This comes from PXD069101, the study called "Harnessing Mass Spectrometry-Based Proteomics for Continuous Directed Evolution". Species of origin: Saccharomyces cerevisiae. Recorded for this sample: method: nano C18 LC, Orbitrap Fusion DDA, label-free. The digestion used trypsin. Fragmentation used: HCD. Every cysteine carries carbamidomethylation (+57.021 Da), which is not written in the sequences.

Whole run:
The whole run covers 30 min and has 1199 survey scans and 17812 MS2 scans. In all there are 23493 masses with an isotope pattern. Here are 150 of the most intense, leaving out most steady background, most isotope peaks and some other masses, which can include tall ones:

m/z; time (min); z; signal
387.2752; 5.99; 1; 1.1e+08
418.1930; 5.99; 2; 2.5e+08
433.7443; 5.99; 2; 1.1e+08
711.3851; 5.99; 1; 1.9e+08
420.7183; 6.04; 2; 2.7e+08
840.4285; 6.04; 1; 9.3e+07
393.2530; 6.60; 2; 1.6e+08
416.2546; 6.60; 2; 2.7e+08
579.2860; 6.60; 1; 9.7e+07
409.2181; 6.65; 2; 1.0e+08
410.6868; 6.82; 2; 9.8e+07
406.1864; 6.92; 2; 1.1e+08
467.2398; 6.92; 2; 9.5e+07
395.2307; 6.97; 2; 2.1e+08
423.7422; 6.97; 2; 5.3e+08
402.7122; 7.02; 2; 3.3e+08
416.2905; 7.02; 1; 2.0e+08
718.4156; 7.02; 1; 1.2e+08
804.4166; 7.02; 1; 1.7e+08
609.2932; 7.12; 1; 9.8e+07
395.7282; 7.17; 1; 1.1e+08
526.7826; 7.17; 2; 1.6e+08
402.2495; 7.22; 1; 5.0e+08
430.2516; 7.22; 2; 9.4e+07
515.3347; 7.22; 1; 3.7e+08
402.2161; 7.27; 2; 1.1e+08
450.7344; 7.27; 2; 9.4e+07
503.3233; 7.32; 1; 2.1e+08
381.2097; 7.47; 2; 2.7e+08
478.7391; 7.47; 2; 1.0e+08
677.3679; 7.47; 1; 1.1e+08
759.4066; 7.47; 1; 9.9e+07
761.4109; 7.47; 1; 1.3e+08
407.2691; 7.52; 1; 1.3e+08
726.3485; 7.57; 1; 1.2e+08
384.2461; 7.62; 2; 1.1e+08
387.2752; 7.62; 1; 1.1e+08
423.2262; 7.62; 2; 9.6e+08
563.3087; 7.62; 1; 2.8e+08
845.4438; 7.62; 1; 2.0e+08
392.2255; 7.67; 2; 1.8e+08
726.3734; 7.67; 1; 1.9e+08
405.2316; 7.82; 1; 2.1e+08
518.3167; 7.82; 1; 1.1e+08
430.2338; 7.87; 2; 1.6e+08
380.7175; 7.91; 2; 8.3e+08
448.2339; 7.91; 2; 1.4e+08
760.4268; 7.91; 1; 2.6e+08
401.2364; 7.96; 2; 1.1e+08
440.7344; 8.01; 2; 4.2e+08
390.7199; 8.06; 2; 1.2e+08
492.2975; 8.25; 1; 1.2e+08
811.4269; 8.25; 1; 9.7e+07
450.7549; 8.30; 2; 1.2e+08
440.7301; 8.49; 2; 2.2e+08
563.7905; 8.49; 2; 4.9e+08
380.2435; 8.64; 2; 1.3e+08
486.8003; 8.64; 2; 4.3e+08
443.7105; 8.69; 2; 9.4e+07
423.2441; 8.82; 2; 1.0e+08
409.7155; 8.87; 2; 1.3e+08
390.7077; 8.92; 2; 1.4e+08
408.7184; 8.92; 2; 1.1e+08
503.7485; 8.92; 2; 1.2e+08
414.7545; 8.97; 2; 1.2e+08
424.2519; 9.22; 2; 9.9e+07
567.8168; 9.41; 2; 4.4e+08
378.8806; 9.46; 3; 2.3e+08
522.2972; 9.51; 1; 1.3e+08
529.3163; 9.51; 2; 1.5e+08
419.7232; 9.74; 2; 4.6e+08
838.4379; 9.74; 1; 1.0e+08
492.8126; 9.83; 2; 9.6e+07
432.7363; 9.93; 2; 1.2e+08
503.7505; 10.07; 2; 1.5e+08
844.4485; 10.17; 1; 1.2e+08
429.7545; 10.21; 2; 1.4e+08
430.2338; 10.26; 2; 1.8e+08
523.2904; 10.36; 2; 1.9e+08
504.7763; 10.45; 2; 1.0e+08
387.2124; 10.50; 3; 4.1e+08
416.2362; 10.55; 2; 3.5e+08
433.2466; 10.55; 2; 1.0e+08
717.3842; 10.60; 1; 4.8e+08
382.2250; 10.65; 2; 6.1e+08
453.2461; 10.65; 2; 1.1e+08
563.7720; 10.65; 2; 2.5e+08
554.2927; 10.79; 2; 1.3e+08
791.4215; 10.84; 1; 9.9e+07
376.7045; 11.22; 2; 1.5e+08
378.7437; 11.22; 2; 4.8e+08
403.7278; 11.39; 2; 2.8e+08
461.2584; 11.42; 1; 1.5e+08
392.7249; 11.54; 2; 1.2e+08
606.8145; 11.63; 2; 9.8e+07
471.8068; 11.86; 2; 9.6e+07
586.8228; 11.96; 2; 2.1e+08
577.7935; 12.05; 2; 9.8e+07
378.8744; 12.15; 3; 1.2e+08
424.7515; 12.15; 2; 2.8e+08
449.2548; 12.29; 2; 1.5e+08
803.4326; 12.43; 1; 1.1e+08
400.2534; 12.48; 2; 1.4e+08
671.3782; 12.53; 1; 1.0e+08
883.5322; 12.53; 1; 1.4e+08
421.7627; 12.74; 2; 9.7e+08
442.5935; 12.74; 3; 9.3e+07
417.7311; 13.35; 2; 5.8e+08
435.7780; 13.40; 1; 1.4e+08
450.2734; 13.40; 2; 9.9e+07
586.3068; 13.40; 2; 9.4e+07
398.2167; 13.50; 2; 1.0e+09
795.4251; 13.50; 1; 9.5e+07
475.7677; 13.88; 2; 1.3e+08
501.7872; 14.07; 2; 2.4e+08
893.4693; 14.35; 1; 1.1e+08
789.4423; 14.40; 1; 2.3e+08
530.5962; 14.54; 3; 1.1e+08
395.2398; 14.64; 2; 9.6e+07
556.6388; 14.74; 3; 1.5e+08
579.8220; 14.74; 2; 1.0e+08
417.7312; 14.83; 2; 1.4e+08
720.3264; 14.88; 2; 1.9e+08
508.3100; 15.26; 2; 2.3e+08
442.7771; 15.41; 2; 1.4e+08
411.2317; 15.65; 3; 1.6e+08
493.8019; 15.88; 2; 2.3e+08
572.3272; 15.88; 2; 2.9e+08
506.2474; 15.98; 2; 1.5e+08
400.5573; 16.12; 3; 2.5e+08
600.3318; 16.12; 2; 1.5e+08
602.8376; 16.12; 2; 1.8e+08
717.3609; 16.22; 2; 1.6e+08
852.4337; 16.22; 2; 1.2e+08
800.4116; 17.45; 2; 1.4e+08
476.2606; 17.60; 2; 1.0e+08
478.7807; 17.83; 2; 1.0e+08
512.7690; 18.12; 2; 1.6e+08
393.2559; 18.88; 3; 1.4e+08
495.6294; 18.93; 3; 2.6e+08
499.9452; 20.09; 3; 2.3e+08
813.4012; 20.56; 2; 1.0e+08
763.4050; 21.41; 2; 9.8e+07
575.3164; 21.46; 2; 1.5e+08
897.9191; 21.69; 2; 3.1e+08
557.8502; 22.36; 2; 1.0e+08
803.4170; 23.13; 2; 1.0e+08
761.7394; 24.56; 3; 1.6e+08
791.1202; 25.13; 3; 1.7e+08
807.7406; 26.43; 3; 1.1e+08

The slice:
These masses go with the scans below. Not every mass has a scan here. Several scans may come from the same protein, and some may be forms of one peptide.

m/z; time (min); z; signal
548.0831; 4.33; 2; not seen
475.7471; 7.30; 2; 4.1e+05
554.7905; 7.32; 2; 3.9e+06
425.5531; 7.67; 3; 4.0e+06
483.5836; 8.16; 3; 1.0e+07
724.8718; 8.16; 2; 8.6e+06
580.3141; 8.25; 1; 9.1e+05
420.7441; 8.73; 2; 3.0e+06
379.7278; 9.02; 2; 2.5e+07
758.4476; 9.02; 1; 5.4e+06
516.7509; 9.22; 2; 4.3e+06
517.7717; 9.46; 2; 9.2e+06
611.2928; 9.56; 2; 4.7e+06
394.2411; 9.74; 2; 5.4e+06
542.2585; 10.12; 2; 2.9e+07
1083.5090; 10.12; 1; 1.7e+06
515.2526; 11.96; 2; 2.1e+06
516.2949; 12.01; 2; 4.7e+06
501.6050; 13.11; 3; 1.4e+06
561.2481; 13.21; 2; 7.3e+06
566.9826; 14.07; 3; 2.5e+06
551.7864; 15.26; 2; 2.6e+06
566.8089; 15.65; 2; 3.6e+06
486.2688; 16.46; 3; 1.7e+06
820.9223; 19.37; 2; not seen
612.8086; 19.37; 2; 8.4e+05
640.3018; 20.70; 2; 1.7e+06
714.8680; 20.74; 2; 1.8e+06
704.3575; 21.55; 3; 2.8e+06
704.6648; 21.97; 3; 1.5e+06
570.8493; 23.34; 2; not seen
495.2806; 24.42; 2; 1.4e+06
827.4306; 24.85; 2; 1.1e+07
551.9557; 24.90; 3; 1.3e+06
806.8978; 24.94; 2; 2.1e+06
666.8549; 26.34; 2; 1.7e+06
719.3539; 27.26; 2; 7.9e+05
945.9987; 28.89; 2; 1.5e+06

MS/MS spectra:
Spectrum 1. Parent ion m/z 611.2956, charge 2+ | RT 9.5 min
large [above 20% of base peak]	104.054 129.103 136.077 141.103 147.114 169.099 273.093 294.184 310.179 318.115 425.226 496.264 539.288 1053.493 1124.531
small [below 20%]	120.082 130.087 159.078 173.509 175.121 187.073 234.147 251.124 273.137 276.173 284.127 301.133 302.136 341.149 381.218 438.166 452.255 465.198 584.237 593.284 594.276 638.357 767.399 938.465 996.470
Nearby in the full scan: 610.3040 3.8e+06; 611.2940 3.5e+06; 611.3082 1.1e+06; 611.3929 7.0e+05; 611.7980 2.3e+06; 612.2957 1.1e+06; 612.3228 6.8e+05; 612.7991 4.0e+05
Peak assignments: y1+ at 147.114, y2+ at 310.179, y3+ at 381.218, y4+ at 452.255, y5+ at 539.288, y6+ at 638.357, y7+ at 767.399, y9+ at 938.465, y10+ at 1053.493, y11+ at 1124.531, b2+ at 169.099, b3+ at 284.127, b4+ at 341.149, b6+ at 584.237, y1-H2O+ at 129.103, y1-NH3+ at 130.087, b5-NH3+ at 438.166, a2+ at 141.103, internal-SA at 159.078, internal-AD at 187.073, immonium Y at 136.077
Match: PADGNEVSAAYK, 99%
Protein: Transketolase 1 (TKL1, P23254)

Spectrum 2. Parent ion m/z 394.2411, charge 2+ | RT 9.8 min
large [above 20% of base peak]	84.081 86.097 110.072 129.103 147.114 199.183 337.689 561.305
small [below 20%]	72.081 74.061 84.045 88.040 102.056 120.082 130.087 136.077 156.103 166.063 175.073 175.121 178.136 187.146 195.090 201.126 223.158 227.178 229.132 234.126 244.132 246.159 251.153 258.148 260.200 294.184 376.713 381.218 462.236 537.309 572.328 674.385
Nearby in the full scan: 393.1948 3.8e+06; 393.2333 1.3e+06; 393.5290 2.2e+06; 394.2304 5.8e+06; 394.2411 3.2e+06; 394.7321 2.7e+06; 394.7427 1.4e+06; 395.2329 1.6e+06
Peak assignments: y1+ at 175.121, y2+ at 246.159, y4+ at 462.236, y5+ at 561.305, y6+ at 674.385, b2+ at 227.178, y2-NH3+ at 229.132, a2+ at 199.183, immonium V at 72.081, immonium E-H2O at 84.045, immonium L/I at 86.097, immonium E at 102.056
Match: LIVSEAR, 99%
Protein: NADPH-dependent methylglyoxal reductase GRE2 (GRE2, Q12068)

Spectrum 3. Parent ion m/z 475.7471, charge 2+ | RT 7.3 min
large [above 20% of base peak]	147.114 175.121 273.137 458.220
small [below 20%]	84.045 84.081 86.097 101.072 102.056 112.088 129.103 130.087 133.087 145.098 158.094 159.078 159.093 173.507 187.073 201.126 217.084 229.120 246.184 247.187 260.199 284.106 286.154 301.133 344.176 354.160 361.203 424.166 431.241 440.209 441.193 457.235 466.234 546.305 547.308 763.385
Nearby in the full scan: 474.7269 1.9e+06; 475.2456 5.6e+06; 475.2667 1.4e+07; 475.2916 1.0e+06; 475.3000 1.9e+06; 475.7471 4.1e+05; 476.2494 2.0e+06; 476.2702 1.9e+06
Peak assignments: y1+ at 147.114, y1-H2O+ at 129.103, y1-NH3+ at 130.087, a2+ at 145.098, immonium Q-NH3 at 84.045, immonium K-NH3 at 84.081, immonium L/I at 86.097, immonium Q at 101.072
Match: ATDTSQLSK, 60%; else something else, 40%
Protein: Calcium/calmodulin-dependent protein kinase I (CMK1, P27466), if the peptide is right

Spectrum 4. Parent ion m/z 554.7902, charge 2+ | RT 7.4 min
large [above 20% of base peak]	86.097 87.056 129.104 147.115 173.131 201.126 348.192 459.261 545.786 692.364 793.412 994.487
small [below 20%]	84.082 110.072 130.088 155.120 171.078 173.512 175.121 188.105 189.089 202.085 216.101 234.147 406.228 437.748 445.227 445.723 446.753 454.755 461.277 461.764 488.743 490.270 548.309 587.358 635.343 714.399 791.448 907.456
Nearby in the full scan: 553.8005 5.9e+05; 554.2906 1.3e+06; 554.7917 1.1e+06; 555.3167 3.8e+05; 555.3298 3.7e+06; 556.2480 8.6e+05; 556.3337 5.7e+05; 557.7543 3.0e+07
Peak assignments: y1+ at 147.115, y5+ at 459.261, y6+ at 587.358, y8+ at 791.448, y9++ at 446.753, y10++ at 490.270, y1-H2O+ at 129.104, y1-NH3+ at 130.088, y2-NH3+ at 201.126, y9-H2O++ at 437.748, a2+ at 189.089, parent-H2O++ at 545.786, internal-GSA at 216.101, immonium K-NH3 at 84.082
Match: ESTGFKPGSAK, 99%
Protein: Cytochrome c isoform 2 (CYC7, P00045)

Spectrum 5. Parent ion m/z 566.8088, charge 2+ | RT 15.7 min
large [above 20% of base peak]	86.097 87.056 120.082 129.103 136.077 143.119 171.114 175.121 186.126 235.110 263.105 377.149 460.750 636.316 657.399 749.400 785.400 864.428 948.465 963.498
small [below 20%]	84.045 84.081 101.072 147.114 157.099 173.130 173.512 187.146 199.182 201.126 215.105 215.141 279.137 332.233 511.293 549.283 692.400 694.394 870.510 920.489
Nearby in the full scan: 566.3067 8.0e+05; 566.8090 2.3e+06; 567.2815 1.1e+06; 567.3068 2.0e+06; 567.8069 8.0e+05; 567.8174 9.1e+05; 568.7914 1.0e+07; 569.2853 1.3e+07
Peak assignments: y1+ at 147.114, y3+ at 332.233, y6+ at 657.399, y8+ at 870.510, b2+ at 263.105, b3+ at 377.149, y1-H2O+ at 129.103, a2+ at 235.110, internal-PLDGK at 511.293, immonium K-NH3 at 84.081, immonium L/I at 86.097, immonium N at 87.056, immonium F at 120.082
Match: DFNVPLDGKK, 98%
Protein: Phosphoglycerate kinase (PGK1, P00560)

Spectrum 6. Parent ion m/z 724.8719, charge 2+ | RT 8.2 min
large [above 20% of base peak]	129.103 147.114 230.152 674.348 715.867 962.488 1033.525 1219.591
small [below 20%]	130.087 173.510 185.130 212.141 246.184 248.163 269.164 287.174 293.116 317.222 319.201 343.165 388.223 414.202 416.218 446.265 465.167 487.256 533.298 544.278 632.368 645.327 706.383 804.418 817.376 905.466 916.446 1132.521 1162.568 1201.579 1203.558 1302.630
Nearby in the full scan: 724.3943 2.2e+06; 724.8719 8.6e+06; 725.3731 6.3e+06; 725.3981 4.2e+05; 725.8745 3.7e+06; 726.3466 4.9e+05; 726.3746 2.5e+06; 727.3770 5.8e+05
Peak assignments: y1+ at 147.114, y2+ at 246.184, y3+ at 317.222, y4+ at 446.265, y5+ at 533.298, y6+ at 632.368, y8+ at 804.418, y9+ at 905.466, y10+ at 962.488, y11+ at 1033.525, y12+ at 1162.568, y13+ at 1219.591, y14++ at 674.348, b2+ at 230.152, b3+ at 287.174, b4+ at 416.218, b5+ at 487.256, b6+ at 544.278, b7+ at 645.327, b9+ at 817.376, b10+ at 916.446, b12+ at 1132.521, b13+ at 1203.558, b14+ at 1302.630, y1-H2O+ at 129.103, y1-NH3+ at 130.087, y13-H2O+ at 1201.579, b2-H2O+ at 212.141, b3-H2O+ at 269.164, b8-NH3++ at 343.165, a4+ at 388.223, parent-H2O++ at 715.867
Match: TKGEAGTGDVSEAVK, 99%
Protein: Pyridoxal 5'-phosphate synthase subunit SNZ1 (SNZ1, Q03148) (or a close relative)

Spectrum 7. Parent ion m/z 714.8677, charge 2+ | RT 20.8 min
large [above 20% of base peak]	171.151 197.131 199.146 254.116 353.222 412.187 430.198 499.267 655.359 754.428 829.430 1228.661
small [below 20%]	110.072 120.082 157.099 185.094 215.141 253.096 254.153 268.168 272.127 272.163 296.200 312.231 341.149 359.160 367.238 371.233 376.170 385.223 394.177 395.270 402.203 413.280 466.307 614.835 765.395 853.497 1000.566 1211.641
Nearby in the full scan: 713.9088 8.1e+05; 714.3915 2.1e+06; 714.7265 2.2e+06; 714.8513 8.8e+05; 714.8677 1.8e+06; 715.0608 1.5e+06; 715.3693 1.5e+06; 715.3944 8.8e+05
Peak assignments: b2+ at 253.096, immonium H at 110.072
Match: HDVVDMITGIGGSK, 60%; else something else, 40%
Protein: Glycine dehydrogenase (decarboxylating), mitochondrial (GCV2, P49095), if the peptide is right

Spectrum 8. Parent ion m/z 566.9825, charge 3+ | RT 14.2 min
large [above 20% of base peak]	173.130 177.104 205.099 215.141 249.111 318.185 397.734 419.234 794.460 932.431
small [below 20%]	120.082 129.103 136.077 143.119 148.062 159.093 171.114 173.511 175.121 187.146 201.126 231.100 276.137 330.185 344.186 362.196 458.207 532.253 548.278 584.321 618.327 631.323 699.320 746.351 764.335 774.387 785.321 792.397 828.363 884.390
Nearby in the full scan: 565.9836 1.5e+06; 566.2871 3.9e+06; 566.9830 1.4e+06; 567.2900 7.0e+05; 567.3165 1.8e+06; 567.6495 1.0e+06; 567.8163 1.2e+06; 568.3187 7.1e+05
Peak assignments: y6+ at 584.321, y8+ at 794.460, y8++ at 397.734, b7+ at 792.397, y1-H2O+ at 129.103, b7-H2O+ at 774.387, immonium Y at 136.077
Match: NKGEVYTIPLGGSVHK, 60%; else something else, 40%
Protein: Proteasome subunit beta type-1 (PRE3, P38624), if the peptide is right

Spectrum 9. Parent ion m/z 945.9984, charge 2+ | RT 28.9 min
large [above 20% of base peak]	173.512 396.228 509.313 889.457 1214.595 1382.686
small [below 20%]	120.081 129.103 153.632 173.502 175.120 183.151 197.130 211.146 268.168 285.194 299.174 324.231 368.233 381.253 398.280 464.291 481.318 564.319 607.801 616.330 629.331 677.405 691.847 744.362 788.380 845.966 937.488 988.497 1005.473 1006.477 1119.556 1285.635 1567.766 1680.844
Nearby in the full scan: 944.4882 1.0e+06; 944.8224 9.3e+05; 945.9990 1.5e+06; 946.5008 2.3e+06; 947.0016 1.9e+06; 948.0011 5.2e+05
Peak assignments: y1+ at 175.120, y4+ at 616.330, y6+ at 788.380, y8+ at 988.497, y10+ at 1214.595, y10++ at 607.801, y11+ at 1285.635, y12+ at 1382.686, y12++ at 691.847, y14+ at 1567.766, y15+ at 1680.844, y16++ at 889.457, b2+ at 211.146, b3+ at 324.231, b4+ at 381.253, b5+ at 509.313, b7+ at 677.405, a2+ at 183.151, a5+ at 481.318, parent-NH3++ at 937.488, internal-PLG at 268.168, internal-LGQ at 299.174, internal-PLGQ at 396.228, internal-PLGQPA at 564.319, immonium F at 120.081
Match: IPLGQPAPETVGDFFFR, 99%
Protein: Protein translocation protein SEC63 (SEC63, P14906)

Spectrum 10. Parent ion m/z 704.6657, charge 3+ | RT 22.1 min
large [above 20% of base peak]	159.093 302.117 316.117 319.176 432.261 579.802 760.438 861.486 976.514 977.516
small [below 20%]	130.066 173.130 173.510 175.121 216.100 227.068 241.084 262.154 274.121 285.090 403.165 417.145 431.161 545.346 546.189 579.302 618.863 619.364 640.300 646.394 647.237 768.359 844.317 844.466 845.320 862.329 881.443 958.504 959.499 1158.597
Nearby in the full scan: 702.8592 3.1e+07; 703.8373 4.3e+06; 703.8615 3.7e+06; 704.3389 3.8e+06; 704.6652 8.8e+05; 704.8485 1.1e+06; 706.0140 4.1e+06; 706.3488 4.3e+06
Peak assignments: y5+ at 640.300, y6+ at 768.359, y7+ at 881.443, b3+ at 316.117, b2-H2O+ at 241.084
Match: [+42.0106]-SEGITDIEESQIQTNYDK, 60%; else something else, 40%
Protein: ATP-dependent RNA helicase eIF4A (TIF1, P10081), if the peptide is right

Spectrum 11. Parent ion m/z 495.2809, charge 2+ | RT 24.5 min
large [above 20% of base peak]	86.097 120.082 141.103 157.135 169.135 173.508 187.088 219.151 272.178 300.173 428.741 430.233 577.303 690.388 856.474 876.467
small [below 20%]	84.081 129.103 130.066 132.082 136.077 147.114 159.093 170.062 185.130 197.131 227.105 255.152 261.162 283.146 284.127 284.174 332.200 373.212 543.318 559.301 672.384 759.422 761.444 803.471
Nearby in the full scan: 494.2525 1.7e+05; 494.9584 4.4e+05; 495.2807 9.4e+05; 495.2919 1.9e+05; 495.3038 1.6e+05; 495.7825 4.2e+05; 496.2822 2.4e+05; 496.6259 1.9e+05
Peak assignments: y1+ at 147.114, y5+ at 543.318, y6+ at 690.388, y7+ at 803.471, b2+ at 300.173, y1-H2O+ at 129.103, y6-H2O+ at 672.384, a2+ at 272.178, internal-LF at 261.162, immonium K-NH3 at 84.081, immonium L/I at 86.097, immonium F at 120.082, immonium W at 159.093
Match: WLFPIGEK, 95%
Protein: Polyphosphatidylinositol phosphatase INP53 (INP53, Q12271)

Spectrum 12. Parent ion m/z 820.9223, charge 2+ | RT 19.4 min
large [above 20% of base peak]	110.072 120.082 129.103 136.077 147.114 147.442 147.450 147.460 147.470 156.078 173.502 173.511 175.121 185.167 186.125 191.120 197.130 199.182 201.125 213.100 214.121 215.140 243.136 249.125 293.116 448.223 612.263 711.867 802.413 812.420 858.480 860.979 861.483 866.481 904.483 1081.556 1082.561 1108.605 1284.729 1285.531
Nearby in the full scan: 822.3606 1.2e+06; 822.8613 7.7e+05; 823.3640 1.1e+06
Peak assignments: y1+ at 156.078, y2+ at 213.100, y9+ at 1081.556, y12++ at 711.867, b7+ at 802.413, a2+ at 191.120, immonium H at 110.072, immonium F at 120.082, y9+ iso1 at 1082.561
Match: AFNQVEIRPEMLGH, 65%; else something else, 35%
Protein: Small ribosomal subunit protein uS19 (RPS15, Q01855), if the peptide is right

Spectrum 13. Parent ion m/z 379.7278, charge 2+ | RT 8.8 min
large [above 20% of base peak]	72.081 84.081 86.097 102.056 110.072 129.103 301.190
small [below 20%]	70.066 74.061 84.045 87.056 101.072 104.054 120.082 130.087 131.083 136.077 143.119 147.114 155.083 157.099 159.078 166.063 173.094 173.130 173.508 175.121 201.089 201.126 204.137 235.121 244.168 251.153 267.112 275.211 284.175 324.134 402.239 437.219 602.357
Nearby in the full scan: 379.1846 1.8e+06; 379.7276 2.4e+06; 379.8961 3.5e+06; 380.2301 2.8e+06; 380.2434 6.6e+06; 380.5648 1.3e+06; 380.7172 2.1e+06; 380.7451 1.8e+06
Peak assignments: y1+ at 147.114, y2+ at 204.137, y3+ at 301.190, y4+ at 402.239, y6+ at 602.357, b2+ at 157.099, y1-NH3+ at 130.087, a2+ at 129.103, internal-PG at 155.083, internal-SI-CO at 173.130, internal-SI at 201.126, immonium P at 70.066, immonium V at 72.081, immonium T at 74.061, immonium K-NH3 at 84.081, immonium L/I at 86.097
Match: GVSITPGK, 99%
Protein: Signal recognition particle subunit SRP21 (SRP21, P32342)

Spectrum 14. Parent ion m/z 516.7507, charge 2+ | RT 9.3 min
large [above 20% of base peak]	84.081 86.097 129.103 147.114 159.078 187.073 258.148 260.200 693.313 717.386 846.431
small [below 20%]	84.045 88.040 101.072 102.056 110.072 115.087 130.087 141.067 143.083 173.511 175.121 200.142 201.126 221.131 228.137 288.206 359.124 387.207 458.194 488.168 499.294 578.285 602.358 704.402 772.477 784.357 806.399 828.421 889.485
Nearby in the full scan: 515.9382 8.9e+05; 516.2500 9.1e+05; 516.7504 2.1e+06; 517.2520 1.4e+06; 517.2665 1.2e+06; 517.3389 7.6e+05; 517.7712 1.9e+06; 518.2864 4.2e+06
Peak assignments: y1+ at 147.114, y2+ at 260.200, y5+ at 602.358, y6+ at 717.386, y7+ at 846.431, b2+ at 187.073, y1-H2O+ at 129.103, y1-NH3+ at 130.087, y7-H2O+ at 828.421, a1+ at 88.040, a2+ at 159.078, internal-EDN at 359.124, internal-DNEV at 458.194, internal-EDNE at 488.168, immonium E-H2O at 84.045, immonium K-NH3 at 84.081, immonium L/I at 86.097, immonium E at 102.056
Match: DAEDNEVIK, 99%
Protein: Eukaryotic peptide chain release factor subunit 1 (SUP45, P12385)

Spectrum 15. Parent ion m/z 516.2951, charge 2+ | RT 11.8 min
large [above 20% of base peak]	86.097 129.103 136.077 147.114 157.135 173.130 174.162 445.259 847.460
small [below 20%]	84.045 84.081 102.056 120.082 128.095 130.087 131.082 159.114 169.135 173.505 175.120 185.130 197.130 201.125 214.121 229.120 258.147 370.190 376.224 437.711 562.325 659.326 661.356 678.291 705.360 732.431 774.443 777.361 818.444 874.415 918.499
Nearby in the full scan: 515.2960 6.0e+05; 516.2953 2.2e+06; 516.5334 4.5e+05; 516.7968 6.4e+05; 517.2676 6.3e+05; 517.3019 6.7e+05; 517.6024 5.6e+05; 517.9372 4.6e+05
Peak assignments: y1+ at 147.114, y3+ at 376.224, y5+ at 562.325, y7+ at 732.431, y8+ at 847.460, y9+ at 918.499, b2+ at 185.130, y1-H2O+ at 129.103, y1-NH3+ at 130.087, y2-NH3+ at 258.147, a2+ at 157.135, immonium Q-NH3 at 84.045, immonium K-NH3 at 84.081, immonium L/I at 86.097
Match: LADGLSVTQK, 99%
Protein: Exosome complex exonuclease DIS3 (DIS3, Q08162)

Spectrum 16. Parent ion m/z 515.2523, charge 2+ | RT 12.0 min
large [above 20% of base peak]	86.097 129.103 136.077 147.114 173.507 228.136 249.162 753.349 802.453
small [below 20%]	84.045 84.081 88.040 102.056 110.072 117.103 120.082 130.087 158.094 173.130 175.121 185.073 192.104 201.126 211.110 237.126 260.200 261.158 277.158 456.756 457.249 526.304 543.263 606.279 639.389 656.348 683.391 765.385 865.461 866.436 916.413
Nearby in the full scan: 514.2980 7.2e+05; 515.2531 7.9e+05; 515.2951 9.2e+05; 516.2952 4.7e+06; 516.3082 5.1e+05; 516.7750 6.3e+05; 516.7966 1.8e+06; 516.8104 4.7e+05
Peak assignments: y1+ at 147.114, y2+ at 261.158, y5+ at 606.279, y6+ at 753.349, y7+ at 916.413, b2+ at 277.158, y1-H2O+ at 129.103, y1-NH3+ at 130.087, a2+ at 249.162, immonium E-H2O at 84.045, immonium K-NH3 at 84.081, immonium L/I at 86.097, immonium E at 102.056, immonium F at 120.082, immonium Y at 136.077
Match: IYFSEENK, 99%
Protein: LSM1-LSM7 complex subunit LSM1 (LSM1, P47017)

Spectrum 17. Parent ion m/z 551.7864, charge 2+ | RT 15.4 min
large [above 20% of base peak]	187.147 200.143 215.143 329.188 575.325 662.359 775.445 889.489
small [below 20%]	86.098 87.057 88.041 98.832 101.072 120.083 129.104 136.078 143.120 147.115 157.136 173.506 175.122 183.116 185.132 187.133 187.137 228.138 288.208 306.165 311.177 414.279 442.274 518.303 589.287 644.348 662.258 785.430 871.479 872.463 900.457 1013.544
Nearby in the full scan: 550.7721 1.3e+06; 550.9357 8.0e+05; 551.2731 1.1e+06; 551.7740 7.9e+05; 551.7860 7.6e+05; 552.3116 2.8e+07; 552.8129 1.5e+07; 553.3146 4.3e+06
Peak assignments: y1+ at 175.122, y2+ at 306.165, y5+ at 589.287, b2+ at 185.132, a2+ at 157.136, immonium L/I at 86.098, immonium D at 88.041
Match: ALESIPADMR, 30%; else something else, 70%
Protein: Pyridoxal 5'-phosphate synthase subunit SNZ1 (SNZ1, Q03148), if the peptide is right

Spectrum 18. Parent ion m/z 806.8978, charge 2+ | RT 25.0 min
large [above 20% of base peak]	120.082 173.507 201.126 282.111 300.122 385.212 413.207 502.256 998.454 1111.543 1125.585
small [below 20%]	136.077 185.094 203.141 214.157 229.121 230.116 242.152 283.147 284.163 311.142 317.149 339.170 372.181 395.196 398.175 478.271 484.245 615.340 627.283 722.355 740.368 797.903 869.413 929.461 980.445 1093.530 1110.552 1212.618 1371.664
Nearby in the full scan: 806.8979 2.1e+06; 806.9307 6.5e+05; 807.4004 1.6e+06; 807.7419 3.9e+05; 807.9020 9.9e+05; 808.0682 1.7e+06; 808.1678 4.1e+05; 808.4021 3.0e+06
Peak assignments: y2+ at 203.141, y5+ at 502.256, y6+ at 615.340, b2+ at 311.142, b3+ at 398.175, b5+ at 627.283, b6+ at 740.368, b7+ at 869.413, b8+ at 998.454, b9+ at 1111.543, y5-H2O+ at 484.245, b6-H2O+ at 722.355, b8-H2O+ at 980.445, b9-H2O+ at 1093.530, a2+ at 283.147, internal-PSD-H2O at 282.111, internal-PSD at 300.122, internal-STQ at 317.149, internal-IEE at 372.181, internal-LPSD at 413.207, immonium F at 120.082, immonium Y at 136.077
Match: FYSTQIEELPSDIA, 99%
Protein: ATP-dependent RNA helicase eIF4A (TIF1, P10081)

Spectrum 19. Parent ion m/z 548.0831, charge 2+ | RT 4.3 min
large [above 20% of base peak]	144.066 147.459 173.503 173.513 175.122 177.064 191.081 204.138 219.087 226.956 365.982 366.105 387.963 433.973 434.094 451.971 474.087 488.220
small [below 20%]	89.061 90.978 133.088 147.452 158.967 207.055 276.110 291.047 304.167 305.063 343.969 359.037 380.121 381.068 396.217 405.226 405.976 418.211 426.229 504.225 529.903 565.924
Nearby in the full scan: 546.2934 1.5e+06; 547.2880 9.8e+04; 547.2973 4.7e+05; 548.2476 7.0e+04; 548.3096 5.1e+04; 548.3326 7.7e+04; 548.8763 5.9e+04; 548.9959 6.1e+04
Peak assignments: nothing assigned
Match: none found

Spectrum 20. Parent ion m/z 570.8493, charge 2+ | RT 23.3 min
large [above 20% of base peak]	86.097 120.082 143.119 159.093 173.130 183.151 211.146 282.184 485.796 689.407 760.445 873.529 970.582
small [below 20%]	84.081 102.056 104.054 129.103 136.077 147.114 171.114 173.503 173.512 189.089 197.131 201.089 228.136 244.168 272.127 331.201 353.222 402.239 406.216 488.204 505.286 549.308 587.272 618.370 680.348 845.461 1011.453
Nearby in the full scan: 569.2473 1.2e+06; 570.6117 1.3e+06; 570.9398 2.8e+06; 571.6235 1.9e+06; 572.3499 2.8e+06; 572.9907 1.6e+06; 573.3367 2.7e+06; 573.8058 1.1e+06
Peak assignments: y1+ at 147.114, y3+ at 406.216, y4+ at 505.286, y5+ at 618.370, y6+ at 689.407, y7+ at 760.445, y8+ at 873.529, y9+ at 970.582, y9++ at 485.796, b2+ at 171.114, y1-H2O+ at 129.103, a2+ at 143.119, internal-IP-CO at 183.151, internal-IP at 211.146, internal-PLA at 282.184, internal-PLAA at 353.222, immonium K-NH3 at 84.081, immonium L/I at 86.097
Match: GIPLAAIVCVK, 99%
Protein: Orotate phosphoribosyltransferase 1 (URA5, P13298) (or a close relative)
Probably co-isolated: DTAEAVISDEMFASPK (3+, m/z 570.94): y2+ at 244.168, y3+ at 331.201, y4+ at 402.239, b5+ at 488.204, y5+ at 549.308, b6+ at 587.272, y6+ at 680.348, y9+ at 1011.453

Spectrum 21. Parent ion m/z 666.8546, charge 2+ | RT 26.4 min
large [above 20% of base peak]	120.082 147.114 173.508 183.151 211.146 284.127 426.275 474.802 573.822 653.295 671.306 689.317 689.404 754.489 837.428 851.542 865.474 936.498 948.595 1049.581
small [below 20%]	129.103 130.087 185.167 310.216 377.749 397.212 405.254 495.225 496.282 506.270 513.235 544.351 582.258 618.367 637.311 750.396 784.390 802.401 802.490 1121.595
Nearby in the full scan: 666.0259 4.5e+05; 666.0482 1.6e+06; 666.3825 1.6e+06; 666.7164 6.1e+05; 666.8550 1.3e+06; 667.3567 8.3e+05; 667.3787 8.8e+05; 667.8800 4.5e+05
Peak assignments: y1+ at 147.114, y4+ at 506.270, y5+ at 637.311, y6+ at 750.396, y7+ at 837.428, y8+ at 936.498, y9+ at 1049.581, y10++ at 573.822, b3+ at 284.127, b4+ at 397.212, b5+ at 496.282, y1-H2O+ at 129.103, y1-NH3+ at 130.087, internal-PLV at 310.216
Match: ADPLVSLMMVEK, 99%
Protein: 26S proteasome regulatory subunit 8 homolog (RPT6, Q01939)

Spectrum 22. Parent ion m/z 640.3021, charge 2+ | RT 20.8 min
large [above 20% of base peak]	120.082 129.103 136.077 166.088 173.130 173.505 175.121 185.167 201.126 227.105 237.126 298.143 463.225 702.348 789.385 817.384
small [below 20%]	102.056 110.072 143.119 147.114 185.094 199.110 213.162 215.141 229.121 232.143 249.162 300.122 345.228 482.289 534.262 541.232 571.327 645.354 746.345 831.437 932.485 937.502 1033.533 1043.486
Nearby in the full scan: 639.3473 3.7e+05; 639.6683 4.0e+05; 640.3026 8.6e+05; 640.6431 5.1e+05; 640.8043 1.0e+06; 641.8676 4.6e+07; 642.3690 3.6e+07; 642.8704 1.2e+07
Peak assignments: y1+ at 166.088, y2+ at 237.126, y4+ at 463.225, y5+ at 534.262, b7+ at 746.345, b8+ at 817.384, b10+ at 1043.486, a2+ at 249.162, a8+ at 789.385, internal-EAP at 298.143, immonium E at 102.056, immonium F at 120.082, immonium Y at 136.077
Match: YIGPEGEAPEAF, 70%; else something else, 30%
Protein: SEC14 cytosolic factor (SEC14, P24280), if the peptide is right

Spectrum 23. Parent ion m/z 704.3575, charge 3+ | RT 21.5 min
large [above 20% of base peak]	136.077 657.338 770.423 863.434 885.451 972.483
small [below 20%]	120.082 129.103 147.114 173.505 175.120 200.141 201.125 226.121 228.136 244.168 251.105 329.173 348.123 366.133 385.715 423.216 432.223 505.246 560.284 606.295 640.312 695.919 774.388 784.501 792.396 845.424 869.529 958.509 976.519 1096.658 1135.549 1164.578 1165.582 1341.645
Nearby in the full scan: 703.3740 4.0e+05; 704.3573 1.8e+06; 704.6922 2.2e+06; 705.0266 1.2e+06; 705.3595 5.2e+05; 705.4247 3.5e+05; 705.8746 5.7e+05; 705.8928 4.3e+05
Peak assignments: y1+ at 175.120, y3+ at 432.223, y4+ at 560.284, y5+ at 657.338, y5++ at 329.173, y6+ at 770.423, y6++ at 385.715, y7+ at 885.451, y8+ at 972.483, y9+ at 1135.549, b4+ at 505.246, b5+ at 606.295, b7+ at 792.396, b8+ at 863.434, b9+ at 976.519, b12+ at 1341.645, y5-NH3+ at 640.312, b7-H2O+ at 774.388, b8-H2O+ at 845.424, b8-H2O++ at 423.216, b9-H2O+ at 958.509, internal-TV at 201.125, internal-PQ at 226.121, internal-YS at 251.105, internal-YSD-H2O at 348.123, internal-YSD at 366.133, immonium F at 120.082, immonium Y at 136.077
Match: NDKFTVSAIYSDLPQQER, 99%
Protein: ATP-dependent RNA helicase eIF4A (TIF1, P10081)

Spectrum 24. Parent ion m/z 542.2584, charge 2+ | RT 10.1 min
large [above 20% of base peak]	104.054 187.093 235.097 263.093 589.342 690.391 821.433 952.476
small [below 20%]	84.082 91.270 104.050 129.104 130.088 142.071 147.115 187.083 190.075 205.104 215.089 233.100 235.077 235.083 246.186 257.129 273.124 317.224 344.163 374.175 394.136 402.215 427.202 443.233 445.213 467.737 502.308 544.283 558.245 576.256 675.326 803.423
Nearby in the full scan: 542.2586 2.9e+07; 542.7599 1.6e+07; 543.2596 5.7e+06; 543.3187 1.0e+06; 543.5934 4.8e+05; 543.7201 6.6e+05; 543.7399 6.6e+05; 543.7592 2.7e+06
Peak assignments: y1+ at 147.115, y2+ at 246.186, y3+ at 317.224, y5+ at 502.308, y6+ at 589.342, y7+ at 690.391, y8+ at 821.433, y9+ at 952.476, b2+ at 263.093, b3+ at 394.136, y1-H2O+ at 129.104, y1-NH3+ at 130.088, y8-H2O+ at 803.423, y8-H2O++ at 402.215, y9-H2O++ at 467.737, a2+ at 235.097, internal-MT-CO at 205.104, internal-MT-H2O at 215.089, internal-MT at 233.100, internal-GQA at 257.129, internal-SGQ at 273.124, internal-SGQA at 344.163, internal-TSGQ at 374.175, immonium K-NH3 at 84.082, immonium M at 104.054
Match: MMMTSGQAVK, 99%
Protein: ADP,ATP carrier protein 2 (PET9, P18239) (or a close relative)

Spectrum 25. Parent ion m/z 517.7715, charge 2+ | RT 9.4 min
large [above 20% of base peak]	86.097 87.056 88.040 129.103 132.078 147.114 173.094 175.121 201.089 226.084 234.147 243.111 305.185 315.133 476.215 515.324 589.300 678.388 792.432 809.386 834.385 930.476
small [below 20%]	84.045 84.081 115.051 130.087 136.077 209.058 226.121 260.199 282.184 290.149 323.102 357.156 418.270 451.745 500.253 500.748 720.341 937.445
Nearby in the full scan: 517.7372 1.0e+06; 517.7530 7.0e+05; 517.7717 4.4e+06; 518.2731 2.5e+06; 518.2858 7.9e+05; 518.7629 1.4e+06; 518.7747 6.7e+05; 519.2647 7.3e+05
Peak assignments: y1+ at 147.114, y2+ at 234.147, y3+ at 305.185, y4+ at 418.270, y5+ at 515.324, y6+ at 678.388, y7+ at 792.432, b2+ at 243.111, b3+ at 357.156, y1-H2O+ at 129.103, y1-NH3+ at 130.087, y8-H2O++ at 451.745, b2-NH3+ at 226.084, a1+ at 87.056, internal-PLA at 282.184, immonium Q-NH3 at 84.045, immonium K-NH3 at 84.081, immonium L/I at 86.097, immonium Y at 136.077
Match: NQNYPLASK, 99%
Protein: Inosine-5'-monophosphate dehydrogenase 3 (IMD3, P50095) (or a close relative)
Probably co-isolated: AENMIGEDR (2+, m/z 517.74): y1+ at 175.121, b2+ at 201.089, y2+ at 290.149, b3+ at 315.133, y4+ at 476.215, y5+ at 589.300, y6+ at 720.341, y7+ at 834.385

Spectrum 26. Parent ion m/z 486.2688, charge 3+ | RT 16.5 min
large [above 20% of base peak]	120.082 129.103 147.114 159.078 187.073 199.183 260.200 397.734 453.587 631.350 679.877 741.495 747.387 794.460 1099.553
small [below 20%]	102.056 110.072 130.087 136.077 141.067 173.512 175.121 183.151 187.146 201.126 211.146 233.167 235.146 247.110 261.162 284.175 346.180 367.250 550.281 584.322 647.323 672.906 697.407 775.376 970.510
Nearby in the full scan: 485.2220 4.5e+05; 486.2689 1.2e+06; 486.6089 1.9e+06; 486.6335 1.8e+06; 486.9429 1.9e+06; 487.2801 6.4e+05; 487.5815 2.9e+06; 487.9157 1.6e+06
Peak assignments: y1+ at 147.114, y2+ at 284.175, y6+ at 584.322, y7+ at 697.407, y8+ at 794.460, y8++ at 397.734, b2+ at 187.073, y1-H2O+ at 129.103, y1-NH3+ at 130.087, a2+ at 159.078, immonium E at 102.056, immonium H at 110.072, immonium Y at 136.077
Match: GEVYTIPLGGSVHK, 90%
Protein: Proteasome subunit beta type-1 (PRE3, P38624)

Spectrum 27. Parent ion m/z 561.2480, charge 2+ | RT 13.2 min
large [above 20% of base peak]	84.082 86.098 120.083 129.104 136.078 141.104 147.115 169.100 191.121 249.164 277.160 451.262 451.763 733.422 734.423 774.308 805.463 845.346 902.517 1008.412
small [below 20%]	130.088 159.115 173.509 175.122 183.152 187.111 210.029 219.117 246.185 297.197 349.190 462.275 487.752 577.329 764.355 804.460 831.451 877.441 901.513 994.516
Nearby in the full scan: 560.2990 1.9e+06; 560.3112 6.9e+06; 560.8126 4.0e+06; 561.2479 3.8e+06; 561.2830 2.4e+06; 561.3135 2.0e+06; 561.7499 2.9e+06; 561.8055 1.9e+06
Peak assignments: nothing assigned
Match: unidentified

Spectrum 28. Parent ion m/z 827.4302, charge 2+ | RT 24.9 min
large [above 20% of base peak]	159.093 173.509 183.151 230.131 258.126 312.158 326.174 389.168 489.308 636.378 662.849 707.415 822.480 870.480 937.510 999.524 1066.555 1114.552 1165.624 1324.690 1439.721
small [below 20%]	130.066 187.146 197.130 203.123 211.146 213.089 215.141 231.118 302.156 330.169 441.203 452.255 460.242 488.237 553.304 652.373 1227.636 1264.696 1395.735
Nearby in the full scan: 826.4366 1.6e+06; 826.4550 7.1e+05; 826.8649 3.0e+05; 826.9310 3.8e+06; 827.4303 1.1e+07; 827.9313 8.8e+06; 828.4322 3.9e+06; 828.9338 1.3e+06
Peak assignments: y4+ at 489.308, y5+ at 636.378, y6+ at 707.415, y7+ at 870.480, y8+ at 999.524, y9+ at 1114.552, y10+ at 1227.636, y11+ at 1324.690, y11++ at 662.849, y12+ at 1439.721, b2+ at 215.141, b3+ at 330.169, b2-H2O+ at 197.130, b3-H2O+ at 312.158, a2+ at 187.146, internal-DPI at 326.174, internal-DPID at 441.203
Match: LTDPIDEYAFTQLK, 99%
Protein: ATP-dependent molecular chaperone HSC82 (HSC82, P15108) (or a close relative)

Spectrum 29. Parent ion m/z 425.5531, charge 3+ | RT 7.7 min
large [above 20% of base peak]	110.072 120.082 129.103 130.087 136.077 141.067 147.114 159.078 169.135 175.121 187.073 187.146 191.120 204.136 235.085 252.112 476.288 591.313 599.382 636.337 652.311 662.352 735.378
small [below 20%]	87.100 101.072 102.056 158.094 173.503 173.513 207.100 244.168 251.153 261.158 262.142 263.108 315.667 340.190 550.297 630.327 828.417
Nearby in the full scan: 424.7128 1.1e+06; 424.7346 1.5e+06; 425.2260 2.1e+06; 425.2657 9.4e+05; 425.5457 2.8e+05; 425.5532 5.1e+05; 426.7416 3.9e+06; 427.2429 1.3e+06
Peak assignments: nothing assigned
Match: no reliable match

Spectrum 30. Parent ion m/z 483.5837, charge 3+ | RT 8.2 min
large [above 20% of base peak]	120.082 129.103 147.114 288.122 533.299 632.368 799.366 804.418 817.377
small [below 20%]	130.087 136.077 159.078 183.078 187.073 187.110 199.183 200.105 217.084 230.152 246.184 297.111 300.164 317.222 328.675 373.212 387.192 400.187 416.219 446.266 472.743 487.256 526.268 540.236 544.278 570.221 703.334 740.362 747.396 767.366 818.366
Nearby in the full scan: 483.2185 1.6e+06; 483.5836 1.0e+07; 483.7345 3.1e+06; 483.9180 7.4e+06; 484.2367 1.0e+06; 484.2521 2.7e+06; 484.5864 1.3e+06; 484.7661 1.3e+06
Same neutral mass as scan 6, at another charge and at about the same time. Shared peaks include that scan's b9+, y1+, y2+, y3+, y4+, y5+, y6+ and y8+.
Peak assignments: y1+ at 147.114, y2+ at 246.184, y3+ at 317.222, y4+ at 446.266, y5+ at 533.299, y6+ at 632.368, y7+ at 747.396, y8+ at 804.418, b2+ at 230.152, b4+ at 416.219, b5+ at 487.256, b6+ at 544.278, b9+ at 817.377, y1-H2O+ at 129.103, y1-NH3+ at 130.087, y10-H2O++ at 472.743, b6-H2O+ at 526.268, b9-H2O+ at 799.366, b9-H2O++ at 400.187, internal-GT at 159.078, internal-GE at 187.073, internal-VS at 187.110, internal-SE at 217.084, internal-SEA at 288.122, internal-VSEA at 387.192
Match: TKGEAGTGDVSEAVK, 99%
Protein: Pyridoxal 5'-phosphate synthase subunit SNZ1 (SNZ1, Q03148) (or a close relative)

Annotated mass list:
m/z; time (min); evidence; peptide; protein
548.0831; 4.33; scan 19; unknown; -
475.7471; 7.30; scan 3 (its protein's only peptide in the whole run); ATDTSQLSK (uncertain); CMK1, if the peptide is right (rests on one peptide)
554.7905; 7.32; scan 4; ESTGFKPGSAK; CYC7
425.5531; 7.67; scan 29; unknown; -
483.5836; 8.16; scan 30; TKGEAGTGDVSEAVK; SNZ1 (or a close relative)
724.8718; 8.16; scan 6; TKGEAGTGDVSEAVK; SNZ1 (or a close relative)
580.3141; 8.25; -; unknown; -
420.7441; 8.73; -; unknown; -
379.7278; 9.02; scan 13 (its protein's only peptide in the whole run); GVSITPGK; SRP21 (rests on one peptide)
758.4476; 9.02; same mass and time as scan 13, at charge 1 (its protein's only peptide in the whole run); GVSITPGK; SRP21 (rests on one peptide)
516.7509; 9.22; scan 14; DAEDNEVIK; SUP45
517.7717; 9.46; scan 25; NQNYPLASK; IMD3 (or a close relative)
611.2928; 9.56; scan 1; PADGNEVSAAYK; TKL1
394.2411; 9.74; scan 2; LIVSEAR; GRE2
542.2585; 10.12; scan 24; MMMTSGQAVK; PET9 (or a close relative)
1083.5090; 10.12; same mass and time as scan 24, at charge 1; MMMTSGQAVK; PET9 (or a close relative)
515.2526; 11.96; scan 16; IYFSEENK; LSM1
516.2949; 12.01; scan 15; LADGLSVTQK; DIS3
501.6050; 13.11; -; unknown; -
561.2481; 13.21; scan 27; unknown; -
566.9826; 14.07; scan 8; NKGEVYTIPLGGSVHK (uncertain); PRE3, if the peptide is right
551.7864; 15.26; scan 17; ALESIPADMR (only a guess); SNZ1, if the peptide is right
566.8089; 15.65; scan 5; DFNVPLDGKK; PGK1
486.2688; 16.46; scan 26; GEVYTIPLGGSVHK; PRE3
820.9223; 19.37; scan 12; AFNQVEIRPEMLGH (uncertain); RPS15, if the peptide is right
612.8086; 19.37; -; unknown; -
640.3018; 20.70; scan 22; YIGPEGEAPEAF (uncertain); SEC14, if the peptide is right
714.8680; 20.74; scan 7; HDVVDMITGIGGSK (uncertain); GCV2, if the peptide is right
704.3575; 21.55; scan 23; NDKFTVSAIYSDLPQQER; TIF1
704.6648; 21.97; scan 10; [+42.0106]-SEGITDIEESQIQTNYDK (uncertain); TIF1, if the peptide is right
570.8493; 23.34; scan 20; GIPLAAIVCVK; URA5 (or a close relative)
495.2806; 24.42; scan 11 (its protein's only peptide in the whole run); WLFPIGEK; INP53 (rests on one peptide)
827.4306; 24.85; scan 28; LTDPIDEYAFTQLK; HSC82 (or a close relative)
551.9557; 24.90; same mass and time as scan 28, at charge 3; LTDPIDEYAFTQLK; HSC82 (or a close relative)
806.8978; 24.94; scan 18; FYSTQIEELPSDIA; TIF1
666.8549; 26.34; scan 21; ADPLVSLMMVEK; RPT6
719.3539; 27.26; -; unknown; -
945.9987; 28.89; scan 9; IPLGQPAPETVGDFFFR; SEC63

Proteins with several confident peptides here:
- Scans 18 and 23: 2 peptides of ATP-dependent RNA helicase eIF4A (TIF1, P10081). These scans cover residues 282-299 and 378-391 of its 395 residues. Scan 10 may belong here too.